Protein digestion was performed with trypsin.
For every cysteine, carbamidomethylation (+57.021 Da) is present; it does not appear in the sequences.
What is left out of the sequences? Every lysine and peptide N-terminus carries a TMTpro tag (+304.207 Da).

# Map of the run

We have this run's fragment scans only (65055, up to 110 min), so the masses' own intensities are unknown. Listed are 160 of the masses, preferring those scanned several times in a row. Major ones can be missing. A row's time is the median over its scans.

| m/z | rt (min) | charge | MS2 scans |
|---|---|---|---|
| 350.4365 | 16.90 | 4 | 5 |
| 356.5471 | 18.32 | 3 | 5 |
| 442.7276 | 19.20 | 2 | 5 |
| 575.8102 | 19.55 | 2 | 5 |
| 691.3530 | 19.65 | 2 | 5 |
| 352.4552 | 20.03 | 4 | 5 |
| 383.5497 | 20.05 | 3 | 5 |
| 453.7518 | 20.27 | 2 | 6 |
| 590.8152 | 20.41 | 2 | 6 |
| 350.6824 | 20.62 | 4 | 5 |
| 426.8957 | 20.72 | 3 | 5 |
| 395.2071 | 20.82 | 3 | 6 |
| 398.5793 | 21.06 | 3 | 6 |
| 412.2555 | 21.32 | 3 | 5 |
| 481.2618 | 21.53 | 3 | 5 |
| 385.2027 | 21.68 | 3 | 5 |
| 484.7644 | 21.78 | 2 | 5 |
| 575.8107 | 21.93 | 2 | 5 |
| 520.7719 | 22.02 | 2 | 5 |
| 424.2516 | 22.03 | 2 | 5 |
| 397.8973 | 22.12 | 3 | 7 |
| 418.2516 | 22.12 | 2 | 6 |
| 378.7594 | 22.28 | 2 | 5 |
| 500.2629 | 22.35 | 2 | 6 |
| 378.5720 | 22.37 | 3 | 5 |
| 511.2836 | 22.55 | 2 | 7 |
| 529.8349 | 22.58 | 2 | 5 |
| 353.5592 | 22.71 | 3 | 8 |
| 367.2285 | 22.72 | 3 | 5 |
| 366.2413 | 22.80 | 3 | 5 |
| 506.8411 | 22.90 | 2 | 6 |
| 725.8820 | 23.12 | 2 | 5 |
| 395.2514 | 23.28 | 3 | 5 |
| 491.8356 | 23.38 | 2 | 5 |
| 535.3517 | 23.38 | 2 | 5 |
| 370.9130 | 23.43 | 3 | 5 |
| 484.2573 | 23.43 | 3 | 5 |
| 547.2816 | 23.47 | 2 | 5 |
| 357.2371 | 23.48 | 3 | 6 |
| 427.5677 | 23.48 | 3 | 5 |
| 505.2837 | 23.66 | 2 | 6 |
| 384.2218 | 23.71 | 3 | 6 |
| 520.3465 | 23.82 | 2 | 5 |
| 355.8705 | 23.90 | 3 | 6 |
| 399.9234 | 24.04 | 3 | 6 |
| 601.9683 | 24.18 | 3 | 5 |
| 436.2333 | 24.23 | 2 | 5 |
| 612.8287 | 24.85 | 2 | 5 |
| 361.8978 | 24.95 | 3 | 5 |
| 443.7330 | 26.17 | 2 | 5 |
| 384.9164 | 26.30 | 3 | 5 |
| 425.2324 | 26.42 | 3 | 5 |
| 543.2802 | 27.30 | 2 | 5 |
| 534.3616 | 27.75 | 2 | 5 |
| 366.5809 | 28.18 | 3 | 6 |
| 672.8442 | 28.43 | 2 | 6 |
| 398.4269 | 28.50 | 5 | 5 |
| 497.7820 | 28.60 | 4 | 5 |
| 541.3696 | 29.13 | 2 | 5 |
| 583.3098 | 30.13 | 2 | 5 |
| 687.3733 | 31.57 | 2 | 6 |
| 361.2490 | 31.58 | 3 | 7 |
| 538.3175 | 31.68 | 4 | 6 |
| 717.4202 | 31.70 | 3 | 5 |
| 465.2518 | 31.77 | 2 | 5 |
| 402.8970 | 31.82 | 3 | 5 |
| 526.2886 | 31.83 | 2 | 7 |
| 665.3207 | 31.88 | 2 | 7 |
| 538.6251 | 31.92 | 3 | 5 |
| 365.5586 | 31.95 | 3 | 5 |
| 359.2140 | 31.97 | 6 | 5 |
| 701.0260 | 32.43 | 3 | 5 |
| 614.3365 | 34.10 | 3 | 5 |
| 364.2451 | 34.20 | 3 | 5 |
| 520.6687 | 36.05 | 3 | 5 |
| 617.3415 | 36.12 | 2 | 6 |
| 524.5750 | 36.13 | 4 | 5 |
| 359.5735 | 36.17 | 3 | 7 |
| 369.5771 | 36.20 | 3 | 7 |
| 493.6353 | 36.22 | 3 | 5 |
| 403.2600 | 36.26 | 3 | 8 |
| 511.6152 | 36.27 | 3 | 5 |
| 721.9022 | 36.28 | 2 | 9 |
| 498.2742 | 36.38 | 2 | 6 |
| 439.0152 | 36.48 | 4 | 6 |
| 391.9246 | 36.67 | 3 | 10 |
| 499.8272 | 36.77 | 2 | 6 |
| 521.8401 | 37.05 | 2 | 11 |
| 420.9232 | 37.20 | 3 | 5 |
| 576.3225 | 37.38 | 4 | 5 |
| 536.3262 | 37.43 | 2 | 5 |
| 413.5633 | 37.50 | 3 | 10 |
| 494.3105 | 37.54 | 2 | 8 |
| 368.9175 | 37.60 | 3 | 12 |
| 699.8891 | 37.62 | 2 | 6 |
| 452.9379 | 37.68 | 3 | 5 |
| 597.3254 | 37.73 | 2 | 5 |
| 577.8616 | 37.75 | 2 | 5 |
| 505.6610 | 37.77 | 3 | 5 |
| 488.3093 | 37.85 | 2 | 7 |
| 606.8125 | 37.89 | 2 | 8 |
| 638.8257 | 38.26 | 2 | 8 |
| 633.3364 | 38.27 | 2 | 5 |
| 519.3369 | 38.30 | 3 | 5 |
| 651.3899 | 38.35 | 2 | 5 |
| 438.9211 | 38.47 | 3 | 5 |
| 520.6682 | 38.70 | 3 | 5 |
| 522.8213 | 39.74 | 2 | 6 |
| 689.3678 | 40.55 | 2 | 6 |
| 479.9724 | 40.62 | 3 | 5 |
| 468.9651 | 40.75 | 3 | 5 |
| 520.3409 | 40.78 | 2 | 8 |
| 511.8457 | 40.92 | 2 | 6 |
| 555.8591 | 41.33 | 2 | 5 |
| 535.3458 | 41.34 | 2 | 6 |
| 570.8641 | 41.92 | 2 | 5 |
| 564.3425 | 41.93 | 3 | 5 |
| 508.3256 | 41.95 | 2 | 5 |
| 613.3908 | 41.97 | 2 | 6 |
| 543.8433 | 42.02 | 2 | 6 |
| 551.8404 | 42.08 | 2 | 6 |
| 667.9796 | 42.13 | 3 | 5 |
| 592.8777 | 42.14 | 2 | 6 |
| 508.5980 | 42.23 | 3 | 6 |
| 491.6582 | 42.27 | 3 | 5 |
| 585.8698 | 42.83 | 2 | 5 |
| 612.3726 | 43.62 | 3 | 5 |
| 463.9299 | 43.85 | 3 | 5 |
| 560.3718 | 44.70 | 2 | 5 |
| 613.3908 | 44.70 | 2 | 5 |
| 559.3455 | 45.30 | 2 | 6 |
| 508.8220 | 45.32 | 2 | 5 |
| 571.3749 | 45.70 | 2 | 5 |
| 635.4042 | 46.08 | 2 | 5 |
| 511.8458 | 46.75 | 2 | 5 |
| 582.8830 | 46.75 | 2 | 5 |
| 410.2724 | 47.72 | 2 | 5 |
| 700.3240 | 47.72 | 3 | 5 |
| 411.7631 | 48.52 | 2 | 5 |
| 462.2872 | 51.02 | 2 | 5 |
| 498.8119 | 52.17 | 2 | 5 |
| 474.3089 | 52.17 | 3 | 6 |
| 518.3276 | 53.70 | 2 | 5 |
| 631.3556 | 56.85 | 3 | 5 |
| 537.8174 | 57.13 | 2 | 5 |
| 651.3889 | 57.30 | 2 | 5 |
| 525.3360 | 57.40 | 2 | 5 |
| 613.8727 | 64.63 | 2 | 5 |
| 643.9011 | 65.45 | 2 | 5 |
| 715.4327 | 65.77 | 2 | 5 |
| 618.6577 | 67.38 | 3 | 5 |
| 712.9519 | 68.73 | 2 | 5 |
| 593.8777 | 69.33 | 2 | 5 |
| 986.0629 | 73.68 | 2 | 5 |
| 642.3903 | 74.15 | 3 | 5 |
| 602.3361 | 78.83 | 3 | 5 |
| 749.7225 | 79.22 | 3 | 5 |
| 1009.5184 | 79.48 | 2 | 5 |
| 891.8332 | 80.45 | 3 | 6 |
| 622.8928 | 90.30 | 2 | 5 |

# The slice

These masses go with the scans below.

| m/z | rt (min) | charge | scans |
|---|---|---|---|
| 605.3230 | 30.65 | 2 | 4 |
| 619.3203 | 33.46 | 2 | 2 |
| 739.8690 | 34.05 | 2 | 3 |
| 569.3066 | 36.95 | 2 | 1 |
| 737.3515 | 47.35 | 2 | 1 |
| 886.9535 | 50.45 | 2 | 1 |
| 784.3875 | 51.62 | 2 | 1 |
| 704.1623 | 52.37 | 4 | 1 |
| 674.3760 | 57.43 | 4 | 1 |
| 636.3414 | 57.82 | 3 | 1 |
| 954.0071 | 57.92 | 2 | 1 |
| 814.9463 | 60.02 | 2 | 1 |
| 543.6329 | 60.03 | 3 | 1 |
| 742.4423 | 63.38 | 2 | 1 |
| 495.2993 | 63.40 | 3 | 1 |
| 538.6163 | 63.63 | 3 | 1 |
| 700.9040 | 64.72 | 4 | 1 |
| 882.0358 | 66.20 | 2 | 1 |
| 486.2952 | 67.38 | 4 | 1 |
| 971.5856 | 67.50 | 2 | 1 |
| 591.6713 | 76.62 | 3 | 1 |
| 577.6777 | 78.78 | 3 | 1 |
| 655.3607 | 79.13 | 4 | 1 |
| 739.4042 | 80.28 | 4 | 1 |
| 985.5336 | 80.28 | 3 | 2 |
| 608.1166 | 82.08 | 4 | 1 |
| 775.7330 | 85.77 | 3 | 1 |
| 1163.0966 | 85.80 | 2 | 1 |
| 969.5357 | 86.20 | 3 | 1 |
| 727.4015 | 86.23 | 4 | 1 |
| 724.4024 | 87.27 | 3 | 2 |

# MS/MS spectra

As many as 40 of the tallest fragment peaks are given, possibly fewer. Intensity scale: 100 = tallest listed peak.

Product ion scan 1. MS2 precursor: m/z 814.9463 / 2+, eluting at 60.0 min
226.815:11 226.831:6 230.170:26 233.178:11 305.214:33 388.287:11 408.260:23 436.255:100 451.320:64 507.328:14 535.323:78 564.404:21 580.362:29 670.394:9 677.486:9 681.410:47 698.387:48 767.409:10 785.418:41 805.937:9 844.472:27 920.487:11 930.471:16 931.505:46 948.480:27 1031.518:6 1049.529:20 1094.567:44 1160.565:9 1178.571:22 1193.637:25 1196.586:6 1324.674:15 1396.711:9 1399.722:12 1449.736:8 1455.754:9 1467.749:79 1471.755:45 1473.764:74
Ion assignments: [(451.32, "y1"), (580.36, "y2"), (681.41, "y3"), (844.47, "y4"), (931.51, "y5"), (1094.57, "y6"), (1193.64, "y7"), (436.26, "b1"), (535.32, "b2"), (698.39, "b3"), (785.42, "b4"), (948.48, "b5"), (1049.53, "b6"), (1178.57, "b7"), (767.41, "b4-18"), (930.47, "b5-18"), (1031.52, "b6-18"), (1160.57, "b7-18"), (408.26, "a1"), (507.33, "a2"), (670.39, "a3"), (920.49, "a5"), (805.94, "prec-18^2"), (305.21, "intact tag")]
Leading candidate: MVYSYTEK
Reliability: confident
Alternatives: n/a

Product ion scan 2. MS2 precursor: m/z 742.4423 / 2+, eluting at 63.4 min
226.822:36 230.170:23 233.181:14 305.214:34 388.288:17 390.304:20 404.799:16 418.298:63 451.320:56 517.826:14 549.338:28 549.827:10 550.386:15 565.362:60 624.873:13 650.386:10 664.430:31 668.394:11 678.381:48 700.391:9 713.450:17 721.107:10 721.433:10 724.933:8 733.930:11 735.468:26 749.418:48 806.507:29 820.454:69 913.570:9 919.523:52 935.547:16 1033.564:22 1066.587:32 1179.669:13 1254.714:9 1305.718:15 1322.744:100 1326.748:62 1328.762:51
Ion assignments: [(451.32, "y1"), (565.36, "y2"), (664.43, "y3"), (735.47, "y4"), (806.51, "y5"), (935.55, "y6"), (1066.59, "y7"), (418.30, "b1"), (549.34, "b2"), (678.38, "b3"), (749.42, "b4"), (820.45, "b5"), (919.52, "b6"), (1033.56, "b7"), (390.30, "a1"), (650.39, "a3"), (733.93, "prec-17^2"), (305.21, "intact tag")]
Leading candidate: LMEAAVNK
Reliability: confident
Alternatives: n/a

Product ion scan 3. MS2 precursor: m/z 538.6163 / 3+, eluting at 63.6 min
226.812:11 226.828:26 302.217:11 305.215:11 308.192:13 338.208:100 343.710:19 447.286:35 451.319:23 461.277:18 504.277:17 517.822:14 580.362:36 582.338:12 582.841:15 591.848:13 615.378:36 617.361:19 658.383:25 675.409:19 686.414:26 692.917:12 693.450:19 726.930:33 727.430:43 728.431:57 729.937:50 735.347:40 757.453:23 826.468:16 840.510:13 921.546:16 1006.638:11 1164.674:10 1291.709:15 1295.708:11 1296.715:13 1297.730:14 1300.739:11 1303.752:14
Ion assignments: [(504.28, "y4"), (617.36, "y5"), (735.35, "b4"), (305.22, "intact tag")]
Leading candidate: EADDVYISELR
Reliability: fairly confident
Alternatives: n/a

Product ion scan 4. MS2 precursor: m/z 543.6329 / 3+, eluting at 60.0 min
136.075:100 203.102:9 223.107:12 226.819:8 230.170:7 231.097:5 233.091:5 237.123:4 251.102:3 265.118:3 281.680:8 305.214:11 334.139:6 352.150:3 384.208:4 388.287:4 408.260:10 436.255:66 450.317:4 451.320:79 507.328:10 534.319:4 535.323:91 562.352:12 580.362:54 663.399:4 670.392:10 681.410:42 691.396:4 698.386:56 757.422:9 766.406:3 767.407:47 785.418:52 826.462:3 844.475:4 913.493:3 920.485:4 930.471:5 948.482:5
The same neutral mass as scan 1, at another charge and at about the same time. Shared peaks include that scan's b2, b3, b4, b5, y1, y2, y3 and y4.
Ion assignments: [(451.32, "y1"), (580.36, "y2"), (681.41, "y3"), (844.48, "y4"), (436.26, "b1"), (535.32, "b2"), (698.39, "b3"), (785.42, "b4"), (948.48, "b5"), (562.35, "y2-18"), (281.68, "y2-18^2"), (663.40, "y3-18"), (826.46, "y4-18"), (913.49, "y5-18"), (767.41, "b4-18"), (930.47, "b5-18"), (408.26, "a1"), (507.33, "a2"), (670.39, "a3"), (757.42, "a4"), (920.49, "a5"), (203.10, "int. TE-28"), (223.11, "int. YS-28"), (231.10, "int. TE"), (233.09, "int. YS-18"), (237.12, "int. YT-28"), (251.10, "int. YS"), (265.12, "int. YT"), (334.14, "int. SYT-18"), (352.15, "int. SYT"), (136.08, "Imm-Y"), (305.21, "intact tag")]
Leading candidate: MVYSYTEK
Reliability: confident
Alternatives: n/a

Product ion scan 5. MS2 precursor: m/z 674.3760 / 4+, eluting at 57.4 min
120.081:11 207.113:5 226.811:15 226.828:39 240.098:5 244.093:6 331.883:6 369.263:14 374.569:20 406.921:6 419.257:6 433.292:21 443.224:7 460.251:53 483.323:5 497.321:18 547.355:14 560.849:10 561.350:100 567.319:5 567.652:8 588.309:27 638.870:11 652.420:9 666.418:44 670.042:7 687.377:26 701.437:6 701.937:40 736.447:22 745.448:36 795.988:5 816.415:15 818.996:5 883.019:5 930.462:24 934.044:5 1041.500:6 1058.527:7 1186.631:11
Ion assignments: [(460.25, "y4"), (588.31, "y5"), (687.38, "y6"), (816.42, "y7"), (930.46, "y8"), (1058.53, "y9"), (369.26, "b1^2"), (433.29, "b2^2"), (497.32, "b3^2"), (561.35, "b4^2"), (666.42, "b6^2"), (701.94, "b7^2"), (745.45, "b8^2"), (819.00, "b9^2"), (883.02, "b10^2"), (443.22, "y4-17"), (1041.50, "y9-17"), (736.45, "b8-18^2"), (244.09, "int. NE"), (120.08, "Imm-F")]
Leading candidate: KQQQPLASFQNEVQPSTR
Reliability: confident
Alternatives: n/a

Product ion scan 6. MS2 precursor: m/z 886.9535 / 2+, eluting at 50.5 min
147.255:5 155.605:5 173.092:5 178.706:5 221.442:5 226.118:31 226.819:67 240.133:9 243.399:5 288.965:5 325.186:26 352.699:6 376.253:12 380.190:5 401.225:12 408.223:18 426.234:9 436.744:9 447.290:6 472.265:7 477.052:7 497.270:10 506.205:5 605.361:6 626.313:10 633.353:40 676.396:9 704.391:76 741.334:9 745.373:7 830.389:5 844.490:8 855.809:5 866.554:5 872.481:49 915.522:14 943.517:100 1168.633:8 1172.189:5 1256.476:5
Ion assignments: [(506.21, "y5"), (830.39, "y8"), (376.25, "b1"), (447.29, "b2"), (633.35, "b4"), (704.39, "b5"), (872.48, "b7"), (943.52, "b8"), (1168.63, "b10"), (605.36, "a4"), (676.40, "a5"), (844.49, "a7"), (915.52, "a8"), (173.09, "int. TA"), (226.12, "int. PQ"), (240.13, "int. APA"), (325.19, "int. PQV"), (426.23, "int. PQVT"), (497.27, "int. PQVTA"), (626.31, "int. PQVTAE")]
Leading candidate: AAGEAPAAPQVTAEDA
Reliability: confident
Alternatives: n/a

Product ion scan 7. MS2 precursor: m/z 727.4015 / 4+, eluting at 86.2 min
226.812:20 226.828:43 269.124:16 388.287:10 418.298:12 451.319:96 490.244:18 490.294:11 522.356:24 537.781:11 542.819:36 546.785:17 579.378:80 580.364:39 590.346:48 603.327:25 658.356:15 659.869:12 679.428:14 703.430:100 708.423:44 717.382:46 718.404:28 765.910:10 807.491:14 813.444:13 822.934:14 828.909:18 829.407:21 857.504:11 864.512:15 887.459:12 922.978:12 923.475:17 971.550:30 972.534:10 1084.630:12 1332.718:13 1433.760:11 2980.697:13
Ion assignments: [(451.32, "y1"), (580.36, "y2"), (679.43, "y3"), (807.49, "y4"), (864.51, "y5"), (490.24, "b6^2"), (546.79, "b7^2"), (603.33, "b8^2"), (659.87, "b9^2"), (1433.76, "b10"), (717.38, "b10^2"), (765.91, "b11^2"), (887.46, "b13^2"), (922.98, "b14^2"), (537.78, "b7-18^2"), (923.48, "b14^2 isotope")]
Leading candidate: ETYGHSLIIDPWGAVVGQVEK
Reliability: confident
Alternatives: n/a

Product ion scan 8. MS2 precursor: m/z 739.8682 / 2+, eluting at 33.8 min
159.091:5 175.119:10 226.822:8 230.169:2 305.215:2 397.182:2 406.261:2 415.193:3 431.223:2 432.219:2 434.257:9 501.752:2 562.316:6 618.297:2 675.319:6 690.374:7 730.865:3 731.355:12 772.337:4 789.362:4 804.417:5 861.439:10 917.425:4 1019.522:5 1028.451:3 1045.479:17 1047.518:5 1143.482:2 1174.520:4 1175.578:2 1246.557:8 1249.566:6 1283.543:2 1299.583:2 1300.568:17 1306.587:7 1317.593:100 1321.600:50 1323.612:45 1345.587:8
Ion assignments: [(175.12, "y1"), (432.22, "y3"), (618.30, "y4"), (675.32, "y5"), (789.36, "y6"), (917.43, "y7"), (1045.48, "y8"), (434.26, "b1"), (562.32, "b2"), (690.37, "b3"), (804.42, "b4"), (861.44, "b5"), (1047.52, "b6"), (1175.58, "b7"), (415.19, "y3-17"), (772.34, "y6-17"), (1028.45, "y8-17"), (406.26, "a1"), (1019.52, "a6"), (730.87, "prec-18^2"), (731.36, "prec-17^2"), (159.09, "Imm-W"), (305.22, "intact tag")]
Leading candidate: EQQNGWQER
Reliability: confident
Alternatives: n/a

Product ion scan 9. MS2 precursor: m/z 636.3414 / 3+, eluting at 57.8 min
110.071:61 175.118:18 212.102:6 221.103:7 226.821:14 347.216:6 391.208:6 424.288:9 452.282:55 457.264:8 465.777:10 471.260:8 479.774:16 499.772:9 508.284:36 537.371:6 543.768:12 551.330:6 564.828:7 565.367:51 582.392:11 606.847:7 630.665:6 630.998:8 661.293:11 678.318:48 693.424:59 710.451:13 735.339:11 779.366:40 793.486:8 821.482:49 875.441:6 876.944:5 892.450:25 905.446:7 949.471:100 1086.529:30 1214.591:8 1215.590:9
Ion assignments: [(175.12, "y1"), (678.32, "y5"), (779.37, "y6"), (892.45, "y7"), (949.47, "y8"), (1086.53, "y9"), (543.77, "y9^2"), (1214.59, "y10"), (452.28, "b1"), (565.37, "b2"), (693.42, "b3"), (821.48, "b4"), (479.77, "b5^2"), (508.28, "b6^2"), (564.83, "b7^2"), (661.29, "y5-17"), (471.26, "b5-17^2"), (499.77, "b6-17^2"), (424.29, "a1"), (537.37, "a2"), (793.49, "a4"), (630.67, "prec-17^3"), (212.10, "int. PN"), (110.07, "Imm-H"), (631.00, "prec-17^3 isotope"), (1215.59, "y10 isotope")]
Leading candidate: FLQQHGITPNYER
Reliability: confident
Alternatives: n/a

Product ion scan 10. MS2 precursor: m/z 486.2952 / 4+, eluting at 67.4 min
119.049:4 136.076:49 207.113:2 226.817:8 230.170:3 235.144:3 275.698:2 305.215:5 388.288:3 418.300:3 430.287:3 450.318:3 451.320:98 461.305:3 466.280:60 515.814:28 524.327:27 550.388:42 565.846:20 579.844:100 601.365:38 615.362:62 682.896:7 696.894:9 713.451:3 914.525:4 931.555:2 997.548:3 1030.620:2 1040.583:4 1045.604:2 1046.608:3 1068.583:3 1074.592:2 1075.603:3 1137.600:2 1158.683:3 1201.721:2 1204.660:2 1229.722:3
Ion assignments: [(451.32, "y1"), (550.39, "y2"), (275.70, "y2^2"), (713.45, "y3"), (418.30, "b1"), (931.56, "b5"), (466.28, "b5^2"), (1030.62, "b6"), (515.81, "b6^2"), (1158.68, "b7"), (579.84, "b7^2"), (1229.72, "b8"), (615.36, "b8^2"), (696.89, "b9^2"), (914.53, "b5-17"), (1201.72, "a8"), (136.08, "Imm-Y"), (305.22, "intact tag")]
Leading candidate: ILREDVQAYVK
Reliability: confident
Alternatives: n/a

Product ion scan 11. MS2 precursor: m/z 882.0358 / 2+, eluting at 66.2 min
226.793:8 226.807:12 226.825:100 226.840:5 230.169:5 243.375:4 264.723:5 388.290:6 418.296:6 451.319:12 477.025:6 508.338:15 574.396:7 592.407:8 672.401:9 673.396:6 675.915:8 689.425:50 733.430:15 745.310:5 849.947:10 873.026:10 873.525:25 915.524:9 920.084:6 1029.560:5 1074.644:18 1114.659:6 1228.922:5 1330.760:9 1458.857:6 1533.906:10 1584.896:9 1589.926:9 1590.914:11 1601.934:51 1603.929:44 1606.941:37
Ion assignments: [(451.32, "y1"), (508.34, "y2"), (1074.64, "y7"), (673.40, "y9^2"), (418.30, "b1"), (574.40, "b2"), (689.43, "b3"), (915.52, "b5"), (1029.56, "b6"), (672.40, "b3-17"), (873.03, "prec-18^2"), (873.53, "prec-17^2")]
Leading candidate: LRDPENLLGK
Reliability: confident
Alternatives: n/a

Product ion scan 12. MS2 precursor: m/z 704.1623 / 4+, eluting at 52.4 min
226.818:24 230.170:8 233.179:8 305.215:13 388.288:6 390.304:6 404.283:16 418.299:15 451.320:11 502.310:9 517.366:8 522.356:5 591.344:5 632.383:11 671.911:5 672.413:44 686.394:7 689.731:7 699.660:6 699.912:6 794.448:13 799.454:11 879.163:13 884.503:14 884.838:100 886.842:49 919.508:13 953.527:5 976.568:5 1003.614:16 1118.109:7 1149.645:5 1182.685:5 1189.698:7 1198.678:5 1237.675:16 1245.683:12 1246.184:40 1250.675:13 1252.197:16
Ion assignments: [(451.32, "y1"), (1189.70, "y8"), (632.38, "y12^3"), (689.73, "y14^3"), (1198.68, "y17^2"), (799.45, "y17^3"), (418.30, "b1"), (517.37, "b2"), (919.51, "b6"), (390.30, "a1"), (699.66, "prec-18^4"), (699.91, "prec-17^4"), (305.22, "intact tag")]
Leading candidate: IVTEGDKSSVVNNPTGRK
Reliability: fairly confident
Alternatives: n/a

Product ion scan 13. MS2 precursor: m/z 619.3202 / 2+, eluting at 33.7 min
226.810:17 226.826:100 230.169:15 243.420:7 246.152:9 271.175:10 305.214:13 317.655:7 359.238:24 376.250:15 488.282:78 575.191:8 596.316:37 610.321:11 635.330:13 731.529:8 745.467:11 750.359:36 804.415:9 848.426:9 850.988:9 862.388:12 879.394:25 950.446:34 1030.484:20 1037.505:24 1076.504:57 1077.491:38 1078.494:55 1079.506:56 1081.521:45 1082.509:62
Ion assignments: [(359.24, "y3"), (488.28, "y4"), (862.39, "y8"), (376.25, "b1"), (635.33, "b4"), (750.36, "b5"), (879.39, "b6"), (271.18, "y2-17"), (305.21, "intact tag")]
Leading candidate: AS[Formyl]GSDEAIR
Reliability: tentative
Alternatives: ASGS[Formyl]DEAIR (tentative)
The fragments leave the site open.

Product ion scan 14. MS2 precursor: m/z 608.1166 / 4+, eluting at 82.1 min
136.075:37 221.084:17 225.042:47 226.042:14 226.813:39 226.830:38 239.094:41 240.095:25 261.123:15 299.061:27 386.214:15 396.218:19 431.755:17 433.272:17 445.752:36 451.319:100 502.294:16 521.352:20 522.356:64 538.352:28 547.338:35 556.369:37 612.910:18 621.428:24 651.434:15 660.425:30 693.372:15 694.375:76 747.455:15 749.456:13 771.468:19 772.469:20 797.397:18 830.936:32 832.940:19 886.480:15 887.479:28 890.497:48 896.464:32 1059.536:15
Ion assignments: [(451.32, "y1"), (556.37, "y4^2"), (612.91, "y5^2"), (749.46, "y8^2"), (547.34, "b2"), (660.43, "b3"), (747.46, "b4")]
Leading candidate: ELLSNASDAIDKLK
Reliability: confident
Alternatives: n/a

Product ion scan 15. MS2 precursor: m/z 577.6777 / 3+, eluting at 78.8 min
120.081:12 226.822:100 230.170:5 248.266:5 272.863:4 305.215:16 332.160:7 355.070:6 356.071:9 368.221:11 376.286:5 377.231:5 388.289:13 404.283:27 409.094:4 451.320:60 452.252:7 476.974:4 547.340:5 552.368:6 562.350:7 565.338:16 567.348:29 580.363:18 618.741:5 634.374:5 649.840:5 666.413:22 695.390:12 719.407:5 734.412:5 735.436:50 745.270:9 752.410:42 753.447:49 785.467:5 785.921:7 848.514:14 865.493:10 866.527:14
Ion assignments: [(451.32, "y1"), (580.36, "y2"), (695.39, "y3"), (752.41, "y4"), (865.49, "y5"), (404.28, "b1"), (567.35, "b2"), (666.41, "b3"), (753.45, "b4"), (866.53, "b5"), (562.35, "y2-18"), (735.44, "b4-18"), (848.51, "b5-18"), (376.29, "a1"), (305.22, "intact tag")]
Leading candidate: VYVSILGDEK
Reliability: confident
Alternatives: n/a

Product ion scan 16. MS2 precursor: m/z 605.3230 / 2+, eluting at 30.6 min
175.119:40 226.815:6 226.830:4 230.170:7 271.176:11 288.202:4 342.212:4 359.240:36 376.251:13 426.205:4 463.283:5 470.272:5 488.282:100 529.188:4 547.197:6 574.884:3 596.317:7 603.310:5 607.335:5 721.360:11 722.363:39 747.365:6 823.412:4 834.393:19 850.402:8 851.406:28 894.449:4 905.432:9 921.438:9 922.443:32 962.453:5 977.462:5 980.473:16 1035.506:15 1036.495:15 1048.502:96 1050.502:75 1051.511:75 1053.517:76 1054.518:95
Ion assignments: [(175.12, "y1"), (288.20, "y2"), (359.24, "y3"), (488.28, "y4"), (603.31, "y5"), (747.37, "y7"), (834.39, "y8"), (376.25, "b1"), (463.28, "b2"), (607.34, "b4"), (722.36, "b5"), (851.41, "b6"), (922.44, "b7"), (271.18, "y2-17"), (342.21, "y3-17"), (470.27, "y4-18"), (823.41, "a6"), (894.45, "a7"), (596.32, "prec-18^2")]
Leading candidate: ASGSDEAIR
Reliability: confident
Alternatives: n/a

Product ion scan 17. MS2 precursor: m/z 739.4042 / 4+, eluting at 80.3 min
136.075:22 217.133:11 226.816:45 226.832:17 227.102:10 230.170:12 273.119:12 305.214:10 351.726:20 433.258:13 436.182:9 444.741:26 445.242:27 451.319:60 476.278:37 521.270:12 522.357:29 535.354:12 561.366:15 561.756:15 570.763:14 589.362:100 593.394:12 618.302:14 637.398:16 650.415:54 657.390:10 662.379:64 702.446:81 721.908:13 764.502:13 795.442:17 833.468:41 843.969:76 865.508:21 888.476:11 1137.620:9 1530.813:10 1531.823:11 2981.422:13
Ion assignments: [(451.32, "y1"), (637.40, "y2"), (535.35, "y3^2"), (657.39, "y5^2"), (721.91, "y6^2"), (795.44, "y7^2"), (843.97, "y8^2"), (476.28, "b2"), (589.36, "b3"), (702.45, "b4"), (865.51, "b5"), (1137.62, "b8"), (561.37, "a3"), (273.12, "int. SGQ"), (436.18, "int. YSGQ"), (136.08, "Imm-Y"), (305.21, "intact tag")]
Leading candidate: GNIIYSGQMPFEEDKWK
Reliability: confident
Alternatives: n/a

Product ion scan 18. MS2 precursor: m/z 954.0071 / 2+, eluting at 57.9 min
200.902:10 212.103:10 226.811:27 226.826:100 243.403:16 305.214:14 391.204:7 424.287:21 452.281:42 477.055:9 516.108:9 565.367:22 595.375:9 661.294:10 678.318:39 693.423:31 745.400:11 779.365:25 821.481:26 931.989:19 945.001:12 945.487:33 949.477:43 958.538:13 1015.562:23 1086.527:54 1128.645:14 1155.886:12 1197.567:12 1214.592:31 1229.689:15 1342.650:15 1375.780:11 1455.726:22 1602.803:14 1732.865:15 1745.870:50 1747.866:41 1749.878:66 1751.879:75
Same neutral mass as scan 9, in a different charge state and at about the same time. Recurring here: that scan's b2, b3, b4, y5, y6, y8, y9 and y10.
Ion assignments: [(678.32, "y5"), (779.37, "y6"), (949.48, "y8"), (1086.53, "y9"), (1214.59, "y10"), (1342.65, "y11"), (1455.73, "y12"), (452.28, "b1"), (565.37, "b2"), (693.42, "b3"), (821.48, "b4"), (958.54, "b5"), (1015.56, "b6"), (1128.65, "b7"), (1229.69, "b8"), (661.29, "y5-17"), (1197.57, "y10-17"), (424.29, "a1"), (945.00, "prec-18^2"), (945.49, "prec-17^2"), (212.10, "int. PN"), (305.21, "intact tag")]
Leading candidate: FLQQHGITPNYER
Reliability: confident
Alternatives: n/a

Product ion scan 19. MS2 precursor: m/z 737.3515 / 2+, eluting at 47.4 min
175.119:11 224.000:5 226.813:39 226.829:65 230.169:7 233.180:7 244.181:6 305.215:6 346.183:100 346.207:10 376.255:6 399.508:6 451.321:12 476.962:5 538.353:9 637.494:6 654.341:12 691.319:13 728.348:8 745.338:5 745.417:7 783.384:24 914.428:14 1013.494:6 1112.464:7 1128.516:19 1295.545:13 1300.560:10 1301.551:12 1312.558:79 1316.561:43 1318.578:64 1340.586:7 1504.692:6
Ion assignments: [(175.12, "y1"), (346.18, "y3"), (691.32, "y6"), (1112.46, "y9"), (654.34, "b3"), (783.38, "b4"), (914.43, "b5"), (1013.49, "b6"), (1128.52, "b7"), (728.35, "prec-18^2"), (305.22, "intact tag")]
Leading candidate: GYEEMVN[Deamidated]NGR
Reliability: confident
Alternatives: n/a

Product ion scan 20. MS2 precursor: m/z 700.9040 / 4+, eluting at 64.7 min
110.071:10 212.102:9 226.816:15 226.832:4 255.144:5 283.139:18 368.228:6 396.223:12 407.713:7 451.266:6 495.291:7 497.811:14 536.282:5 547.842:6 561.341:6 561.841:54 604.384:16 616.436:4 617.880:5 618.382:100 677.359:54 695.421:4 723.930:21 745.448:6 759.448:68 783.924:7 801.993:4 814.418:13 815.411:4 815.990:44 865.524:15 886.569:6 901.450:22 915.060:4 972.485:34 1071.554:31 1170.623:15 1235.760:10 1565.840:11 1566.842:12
Ion assignments: [(451.27, "y3"), (677.36, "y5"), (814.42, "y6"), (407.71, "y6^2"), (901.45, "y7"), (972.49, "y8"), (1071.55, "y9"), (536.28, "y9^2"), (1170.62, "y10"), (1565.84, "y15"), (497.81, "b4^2"), (561.84, "b5^2"), (1235.76, "b6"), (618.38, "b6^2"), (695.42, "b8^2"), (723.93, "b9^2"), (759.45, "b10^2"), (815.99, "b11^2"), (865.52, "b12^2"), (915.06, "b13^2"), (212.10, "int. PGG"), (283.14, "int. PGGA"), (396.22, "int. QIPG"), (495.29, "int. PGGALV"), (110.07, "Imm-H"), (1566.84, "y15 isotope")]
Leading candidate: KAGEQIPGGALVVASHPEYIR
Reliability: confident
Alternatives: n/a

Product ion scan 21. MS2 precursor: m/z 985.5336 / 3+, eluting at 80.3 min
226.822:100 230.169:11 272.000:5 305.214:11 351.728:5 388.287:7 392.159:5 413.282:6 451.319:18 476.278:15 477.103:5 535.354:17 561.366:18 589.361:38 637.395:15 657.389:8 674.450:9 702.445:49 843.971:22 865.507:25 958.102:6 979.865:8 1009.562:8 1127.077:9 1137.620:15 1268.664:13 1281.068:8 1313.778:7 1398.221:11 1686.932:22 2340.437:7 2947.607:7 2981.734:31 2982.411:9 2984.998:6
Same neutral mass as scan 17, in a different charge state and at about the same time. Shared peaks include scan 17's b4, b5, b8, y1, y2, y3^2, y5^2 and y8^2.
Ion assignments: [(451.32, "y1"), (637.40, "y2"), (535.35, "y3^2"), (1313.78, "y5"), (657.39, "y5^2"), (1686.93, "y8"), (843.97, "y8^2"), (1127.08, "y13^2"), (476.28, "b2"), (589.36, "b3"), (702.45, "b4"), (865.51, "b5"), (1009.56, "b7"), (1137.62, "b8"), (1268.66, "b9"), (561.37, "a3"), (674.45, "a4"), (979.87, "prec-17^3"), (305.21, "intact tag")]
Leading candidate: GNIIYSGQMPFEEDKWK
Reliability: confident
Alternatives: n/a

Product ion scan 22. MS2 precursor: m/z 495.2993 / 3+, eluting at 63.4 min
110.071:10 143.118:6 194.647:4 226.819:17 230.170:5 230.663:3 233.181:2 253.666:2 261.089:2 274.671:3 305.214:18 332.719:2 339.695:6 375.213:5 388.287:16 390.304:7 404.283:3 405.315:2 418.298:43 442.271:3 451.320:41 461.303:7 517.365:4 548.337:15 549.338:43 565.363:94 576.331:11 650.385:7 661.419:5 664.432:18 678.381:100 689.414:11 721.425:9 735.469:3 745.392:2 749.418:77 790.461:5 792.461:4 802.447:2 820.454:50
Same neutral mass as scan 2, in a different charge state and at about the same time. Recurring here: that scan's b2, b3, b4, b5, y1, y2, y3 and y4.
Ion assignments: [(451.32, "y1"), (565.36, "y2"), (664.43, "y3"), (332.72, "y3^2"), (735.47, "y4"), (418.30, "b1"), (549.34, "b2"), (678.38, "b3"), (749.42, "b4"), (820.45, "b5"), (548.34, "y2-17"), (274.67, "y2-17^2"), (802.45, "b5-18"), (390.30, "a1"), (650.39, "a3"), (721.43, "a4"), (792.46, "a5"), (261.09, "int. ME"), (305.21, "intact tag")]
Leading candidate: LMEAAVNK
Reliability: confident
Alternatives: n/a

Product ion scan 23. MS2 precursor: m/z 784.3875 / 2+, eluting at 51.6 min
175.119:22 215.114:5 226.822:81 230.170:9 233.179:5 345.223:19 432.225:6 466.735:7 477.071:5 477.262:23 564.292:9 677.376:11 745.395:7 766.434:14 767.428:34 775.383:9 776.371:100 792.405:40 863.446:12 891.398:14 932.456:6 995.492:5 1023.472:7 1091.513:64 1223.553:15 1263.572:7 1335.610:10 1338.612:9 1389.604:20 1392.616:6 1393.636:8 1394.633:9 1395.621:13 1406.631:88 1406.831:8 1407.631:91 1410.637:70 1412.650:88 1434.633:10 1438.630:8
Ion assignments: [(175.12, "y1"), (345.22, "y3"), (776.37, "y7"), (891.40, "y8"), (1091.51, "y10"), (477.26, "b2"), (564.29, "b3"), (677.38, "b4"), (792.41, "b5"), (863.45, "b6"), (1023.47, "b7"), (1223.55, "b9"), (215.11, "y2-17"), (775.38, "prec-18^2")]
Leading candidate: GDSLDACAELGR
Reliability: confident
Alternatives: n/a

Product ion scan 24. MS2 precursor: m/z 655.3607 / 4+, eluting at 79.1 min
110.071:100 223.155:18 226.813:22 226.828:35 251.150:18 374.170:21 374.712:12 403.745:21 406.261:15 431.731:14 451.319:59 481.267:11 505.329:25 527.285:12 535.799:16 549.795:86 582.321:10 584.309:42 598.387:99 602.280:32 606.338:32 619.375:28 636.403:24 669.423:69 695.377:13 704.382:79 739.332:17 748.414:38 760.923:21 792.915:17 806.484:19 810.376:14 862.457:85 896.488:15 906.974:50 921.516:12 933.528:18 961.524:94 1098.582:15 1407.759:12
Ion assignments: [(451.32, "y1"), (598.39, "y2"), (669.42, "y3"), (806.48, "y4"), (403.75, "y4^2"), (921.52, "y5"), (582.32, "y7^2"), (1407.76, "y9"), (704.38, "y9^2"), (760.92, "y10^2"), (406.26, "b1"), (505.33, "b2"), (619.38, "b3"), (748.41, "b4"), (862.46, "b5"), (961.52, "b6"), (1098.58, "b7"), (549.80, "b7^2"), (606.34, "b8^2"), (792.92, "b11^2"), (906.97, "b13^2"), (695.38, "y9-18^2"), (933.53, "a6"), (223.16, "int. HL-28"), (251.15, "int. HL"), (374.17, "int. PFE"), (602.28, "int. PFELN[Deamidated]"), (110.07, "Imm-H")]
Leading candidate: TVNENVHLPFELN[Deamidated]HAFK
Reliability: confident
Alternatives: n/a

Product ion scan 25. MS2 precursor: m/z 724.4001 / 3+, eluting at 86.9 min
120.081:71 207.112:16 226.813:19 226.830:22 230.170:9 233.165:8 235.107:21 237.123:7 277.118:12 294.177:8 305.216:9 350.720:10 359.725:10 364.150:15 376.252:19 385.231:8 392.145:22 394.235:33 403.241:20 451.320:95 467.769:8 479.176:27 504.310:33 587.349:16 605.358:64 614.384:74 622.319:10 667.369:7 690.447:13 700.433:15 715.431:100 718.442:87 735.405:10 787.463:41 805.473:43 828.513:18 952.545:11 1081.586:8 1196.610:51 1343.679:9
Ion assignments: [(451.32, "y1"), (614.38, "y2"), (715.43, "y3"), (828.51, "y4"), (376.25, "b1"), (504.31, "b2"), (605.36, "b3"), (718.44, "b4"), (805.47, "b5"), (952.55, "b6"), (1081.59, "b7"), (1196.61, "b8"), (1343.68, "b9"), (587.35, "b3-18"), (700.43, "b4-18"), (787.46, "b5-18"), (690.45, "a4"), (207.11, "int. SF-28"), (235.11, "int. SF"), (277.12, "int. FE"), (364.15, "int. SFE"), (392.15, "int. FED"), (479.18, "int. SFED"), (120.08, "Imm-F"), (305.22, "intact tag")]
Leading candidate: AQTISFEDFITYK
Reliability: confident
Alternatives: n/a

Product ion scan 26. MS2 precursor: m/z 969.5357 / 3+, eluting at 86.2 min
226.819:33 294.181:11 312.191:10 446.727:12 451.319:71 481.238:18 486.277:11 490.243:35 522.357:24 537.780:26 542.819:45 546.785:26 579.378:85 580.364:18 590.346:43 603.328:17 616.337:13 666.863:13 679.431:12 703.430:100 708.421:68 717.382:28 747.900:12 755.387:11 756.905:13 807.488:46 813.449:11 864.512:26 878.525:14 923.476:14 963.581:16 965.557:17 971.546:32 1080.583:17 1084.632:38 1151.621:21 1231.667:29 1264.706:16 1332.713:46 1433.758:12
Same neutral mass as scan 7, in a different charge state and at about the same time. Shared peaks include scan 7's b8^2, b10, b10^2, y1, y2, y3, y4 and y5.
Ion assignments: [(451.32, "y1"), (580.36, "y2"), (679.43, "y3"), (807.49, "y4"), (864.51, "y5"), (963.58, "y6"), (755.39, "b4"), (446.73, "b5^2"), (490.24, "b6^2"), (546.79, "b7^2"), (603.33, "b8^2"), (1433.76, "b10"), (717.38, "b10^2"), (481.24, "b6-18^2"), (537.78, "b7-18^2"), (756.91, "b11-18^2")]
Leading candidate: ETYGHSLIIDPWGAVVGQVEK
Reliability: confident
Alternatives: n/a

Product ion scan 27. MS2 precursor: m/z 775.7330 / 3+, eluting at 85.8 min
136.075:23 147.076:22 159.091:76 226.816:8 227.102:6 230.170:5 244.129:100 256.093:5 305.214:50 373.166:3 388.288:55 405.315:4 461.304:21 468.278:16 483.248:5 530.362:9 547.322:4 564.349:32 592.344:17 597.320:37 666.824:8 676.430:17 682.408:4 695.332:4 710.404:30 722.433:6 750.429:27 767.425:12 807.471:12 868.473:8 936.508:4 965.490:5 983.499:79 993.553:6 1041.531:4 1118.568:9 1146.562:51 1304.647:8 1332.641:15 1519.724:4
Ion assignments: [(147.08, "y1"), (244.13, "y2"), (676.43, "y3"), (807.47, "y4"), (993.55, "y5"), (468.28, "b1"), (597.32, "b2"), (710.40, "b3"), (767.43, "b4"), (868.47, "b5"), (983.50, "b6"), (1146.56, "b7"), (1332.64, "b8"), (1041.53, "b11^2"), (227.10, "y2-17"), (965.49, "b6-18"), (682.41, "a3"), (1118.57, "a7"), (1304.65, "a8"), (373.17, "int. WW"), (530.36, "int. KP"), (564.35, "int. MK"), (750.43, "int. WMK"), (936.51, "int. WWMK"), (136.08, "Imm-Y"), (159.09, "Imm-W"), (305.21, "intact tag")]
Leading candidate: YEIGTDYWWMKPQ
Reliability: confident
Alternatives: n/a

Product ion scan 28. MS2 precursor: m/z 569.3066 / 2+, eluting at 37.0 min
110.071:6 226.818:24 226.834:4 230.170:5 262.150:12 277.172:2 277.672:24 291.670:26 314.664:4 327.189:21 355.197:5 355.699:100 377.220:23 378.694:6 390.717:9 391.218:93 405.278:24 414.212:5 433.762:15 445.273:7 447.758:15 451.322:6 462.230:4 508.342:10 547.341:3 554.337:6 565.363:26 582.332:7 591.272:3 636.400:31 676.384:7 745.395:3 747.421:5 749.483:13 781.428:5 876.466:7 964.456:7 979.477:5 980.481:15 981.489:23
Ion assignments: [(262.15, "y2"), (462.23, "y4"), (591.27, "y5"), (547.34, "b2"), (676.38, "b3"), (747.42, "b4"), (876.47, "b5")]
Leading candidate: LEEAESR
Reliability: fairly confident
Alternatives: n/a

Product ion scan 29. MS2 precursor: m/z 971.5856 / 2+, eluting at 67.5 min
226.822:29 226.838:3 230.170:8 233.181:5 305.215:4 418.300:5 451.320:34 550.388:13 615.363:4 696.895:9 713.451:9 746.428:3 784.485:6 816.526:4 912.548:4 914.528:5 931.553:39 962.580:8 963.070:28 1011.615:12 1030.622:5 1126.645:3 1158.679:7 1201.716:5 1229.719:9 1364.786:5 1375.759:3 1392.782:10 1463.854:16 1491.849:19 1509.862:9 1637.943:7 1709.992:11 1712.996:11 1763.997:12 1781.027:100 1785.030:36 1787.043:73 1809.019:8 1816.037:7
Same neutral mass as scan 10, at another charge and at about the same time. Shared peaks include scan 10's b6, b7, b8, b8^2, b9^2, y1, y2 and y3.
Ion assignments: [(451.32, "y1"), (550.39, "y2"), (713.45, "y3"), (784.49, "y4"), (912.55, "y5"), (1011.62, "y6"), (1126.65, "y7"), (418.30, "b1"), (816.53, "b4"), (931.55, "b5"), (1030.62, "b6"), (1158.68, "b7"), (1229.72, "b8"), (615.36, "b8^2"), (1392.78, "b9"), (696.90, "b9^2"), (1491.85, "b10"), (746.43, "b10^2"), (914.53, "b5-17"), (1375.76, "b9-17"), (1201.72, "a8"), (1364.79, "a9"), (1463.85, "a10"), (962.58, "prec-18^2"), (963.07, "prec-17^2"), (305.22, "intact tag")]
Leading candidate: ILREDVQAYVK
Reliability: confident
Alternatives: n/a

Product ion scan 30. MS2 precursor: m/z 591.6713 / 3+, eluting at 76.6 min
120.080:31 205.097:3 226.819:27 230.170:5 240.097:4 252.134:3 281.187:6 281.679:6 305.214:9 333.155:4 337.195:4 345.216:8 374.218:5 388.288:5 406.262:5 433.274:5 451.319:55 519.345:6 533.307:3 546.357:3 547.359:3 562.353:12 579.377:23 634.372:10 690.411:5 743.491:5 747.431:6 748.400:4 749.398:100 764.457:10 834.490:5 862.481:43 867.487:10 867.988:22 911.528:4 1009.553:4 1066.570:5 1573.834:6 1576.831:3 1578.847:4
Ion assignments: [(451.32, "y1"), (579.38, "y2"), (764.46, "y4"), (911.53, "y5"), (406.26, "b1"), (519.35, "b2"), (634.37, "b3"), (749.40, "b4"), (862.48, "b5"), (1009.55, "b6"), (1066.57, "b7"), (562.35, "y2-17"), (281.68, "y2-17^2"), (690.41, "y3-17"), (747.43, "y4-17"), (374.22, "y4-17^2"), (834.49, "a5"), (205.10, "int. FG"), (333.16, "int. FGQ"), (120.08, "Imm-F"), (305.21, "intact tag")]
Leading candidate: TLDDIFGQQK
Reliability: confident
Alternatives: n/a

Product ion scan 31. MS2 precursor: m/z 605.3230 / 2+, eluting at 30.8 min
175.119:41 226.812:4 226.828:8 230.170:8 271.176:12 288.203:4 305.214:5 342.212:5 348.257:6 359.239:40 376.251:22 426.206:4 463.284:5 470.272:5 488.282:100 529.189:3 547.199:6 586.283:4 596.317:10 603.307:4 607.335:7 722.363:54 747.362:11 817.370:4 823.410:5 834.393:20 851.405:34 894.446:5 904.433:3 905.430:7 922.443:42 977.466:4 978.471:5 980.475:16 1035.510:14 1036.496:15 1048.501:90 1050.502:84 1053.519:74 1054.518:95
Same precursor as scan 16 and at about the same time. Recurring here: that scan's b7, y1, y2, y3, y4, y5, y7 and y8.
Ion assignments: [(175.12, "y1"), (288.20, "y2"), (359.24, "y3"), (488.28, "y4"), (603.31, "y5"), (747.36, "y7"), (834.39, "y8"), (376.25, "b1"), (463.28, "b2"), (607.34, "b4"), (722.36, "b5"), (851.41, "b6"), (922.44, "b7"), (271.18, "y2-17"), (342.21, "y3-17"), (470.27, "y4-18"), (586.28, "y5-17"), (817.37, "y8-17"), (904.43, "b7-18"), (348.26, "a1"), (823.41, "a6"), (894.45, "a7"), (596.32, "prec-18^2"), (305.21, "intact tag")]
Leading candidate: ASGSDEAIR
Reliability: confident
Alternatives: n/a

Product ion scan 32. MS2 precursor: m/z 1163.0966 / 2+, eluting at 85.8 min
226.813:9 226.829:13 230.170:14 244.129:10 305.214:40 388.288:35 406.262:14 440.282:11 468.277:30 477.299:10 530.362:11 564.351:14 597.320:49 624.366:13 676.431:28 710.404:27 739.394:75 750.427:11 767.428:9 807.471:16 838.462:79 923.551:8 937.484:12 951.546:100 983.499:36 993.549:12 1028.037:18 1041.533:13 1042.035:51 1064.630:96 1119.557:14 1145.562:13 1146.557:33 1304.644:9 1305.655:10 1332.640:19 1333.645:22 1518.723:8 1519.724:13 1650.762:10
The same neutral mass as scan 27, in a different charge state and at about the same time. The peaks in common include scan 27's b6, b7, b8, b11^2, y2, y3, y4 and y5.
Ion assignments: [(244.13, "y2"), (676.43, "y3"), (807.47, "y4"), (993.55, "y5"), (468.28, "b1"), (597.32, "b2"), (710.40, "b3"), (767.43, "b4"), (983.50, "b6"), (1146.56, "b7"), (1332.64, "b8"), (1518.72, "b9"), (1041.53, "b11^2"), (440.28, "a1"), (1304.64, "a8"), (750.43, "int. WMK"), (305.21, "intact tag"), (1305.66, "a8 isotope"), (1333.65, "b8 isotope"), (1519.72, "b9 isotope")]
Leading candidate: YEIGTDYWWMKPQ
Reliability: confident
Alternatives: n/a

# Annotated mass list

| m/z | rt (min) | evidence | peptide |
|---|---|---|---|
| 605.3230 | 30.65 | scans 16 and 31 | ASGSDEAIR |
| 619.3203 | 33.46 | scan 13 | AS[Formyl]GSDEAIR (site uncertain) |
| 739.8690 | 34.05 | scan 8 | EQQNGWQER |
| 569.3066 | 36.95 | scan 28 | LEEAESR |
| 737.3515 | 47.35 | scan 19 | GYEEMVN[Deamidated]NGR |
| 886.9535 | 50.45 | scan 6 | AAGEAPAAPQVTAEDA |
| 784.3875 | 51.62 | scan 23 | GDSLDACAELGR |
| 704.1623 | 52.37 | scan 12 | IVTEGDKSSVVNNPTGRK |
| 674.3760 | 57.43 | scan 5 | KQQQPLASFQNEVQPSTR |
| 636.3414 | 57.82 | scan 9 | FLQQHGITPNYER |
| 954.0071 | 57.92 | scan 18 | FLQQHGITPNYER |
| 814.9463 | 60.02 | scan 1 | MVYSYTEK |
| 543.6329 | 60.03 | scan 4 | MVYSYTEK |
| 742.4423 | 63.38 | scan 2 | LMEAAVNK |
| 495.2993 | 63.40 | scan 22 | LMEAAVNK |
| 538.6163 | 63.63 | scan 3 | EADDVYISELR |
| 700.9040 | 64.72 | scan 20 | KAGEQIPGGALVVASHPEYIR |
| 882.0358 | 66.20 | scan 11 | LRDPENLLGK |
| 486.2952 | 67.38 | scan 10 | ILREDVQAYVK |
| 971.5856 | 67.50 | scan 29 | ILREDVQAYVK |
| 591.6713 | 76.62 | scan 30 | TLDDIFGQQK |
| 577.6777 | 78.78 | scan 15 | VYVSILGDEK |
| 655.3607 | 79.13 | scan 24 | TVNENVHLPFELN[Deamidated]HAFK |
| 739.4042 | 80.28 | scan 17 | GNIIYSGQMPFEEDKWK |
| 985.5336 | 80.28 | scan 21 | GNIIYSGQMPFEEDKWK |
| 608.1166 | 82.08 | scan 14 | ELLSNASDAIDKLK |
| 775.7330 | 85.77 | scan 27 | YEIGTDYWWMKPQ |
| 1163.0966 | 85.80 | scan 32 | YEIGTDYWWMKPQ |
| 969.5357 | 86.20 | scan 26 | ETYGHSLIIDPWGAVVGQVEK |
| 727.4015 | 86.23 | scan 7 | ETYGHSLIIDPWGAVVGQVEK |
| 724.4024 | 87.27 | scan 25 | AQTISFEDFITYK |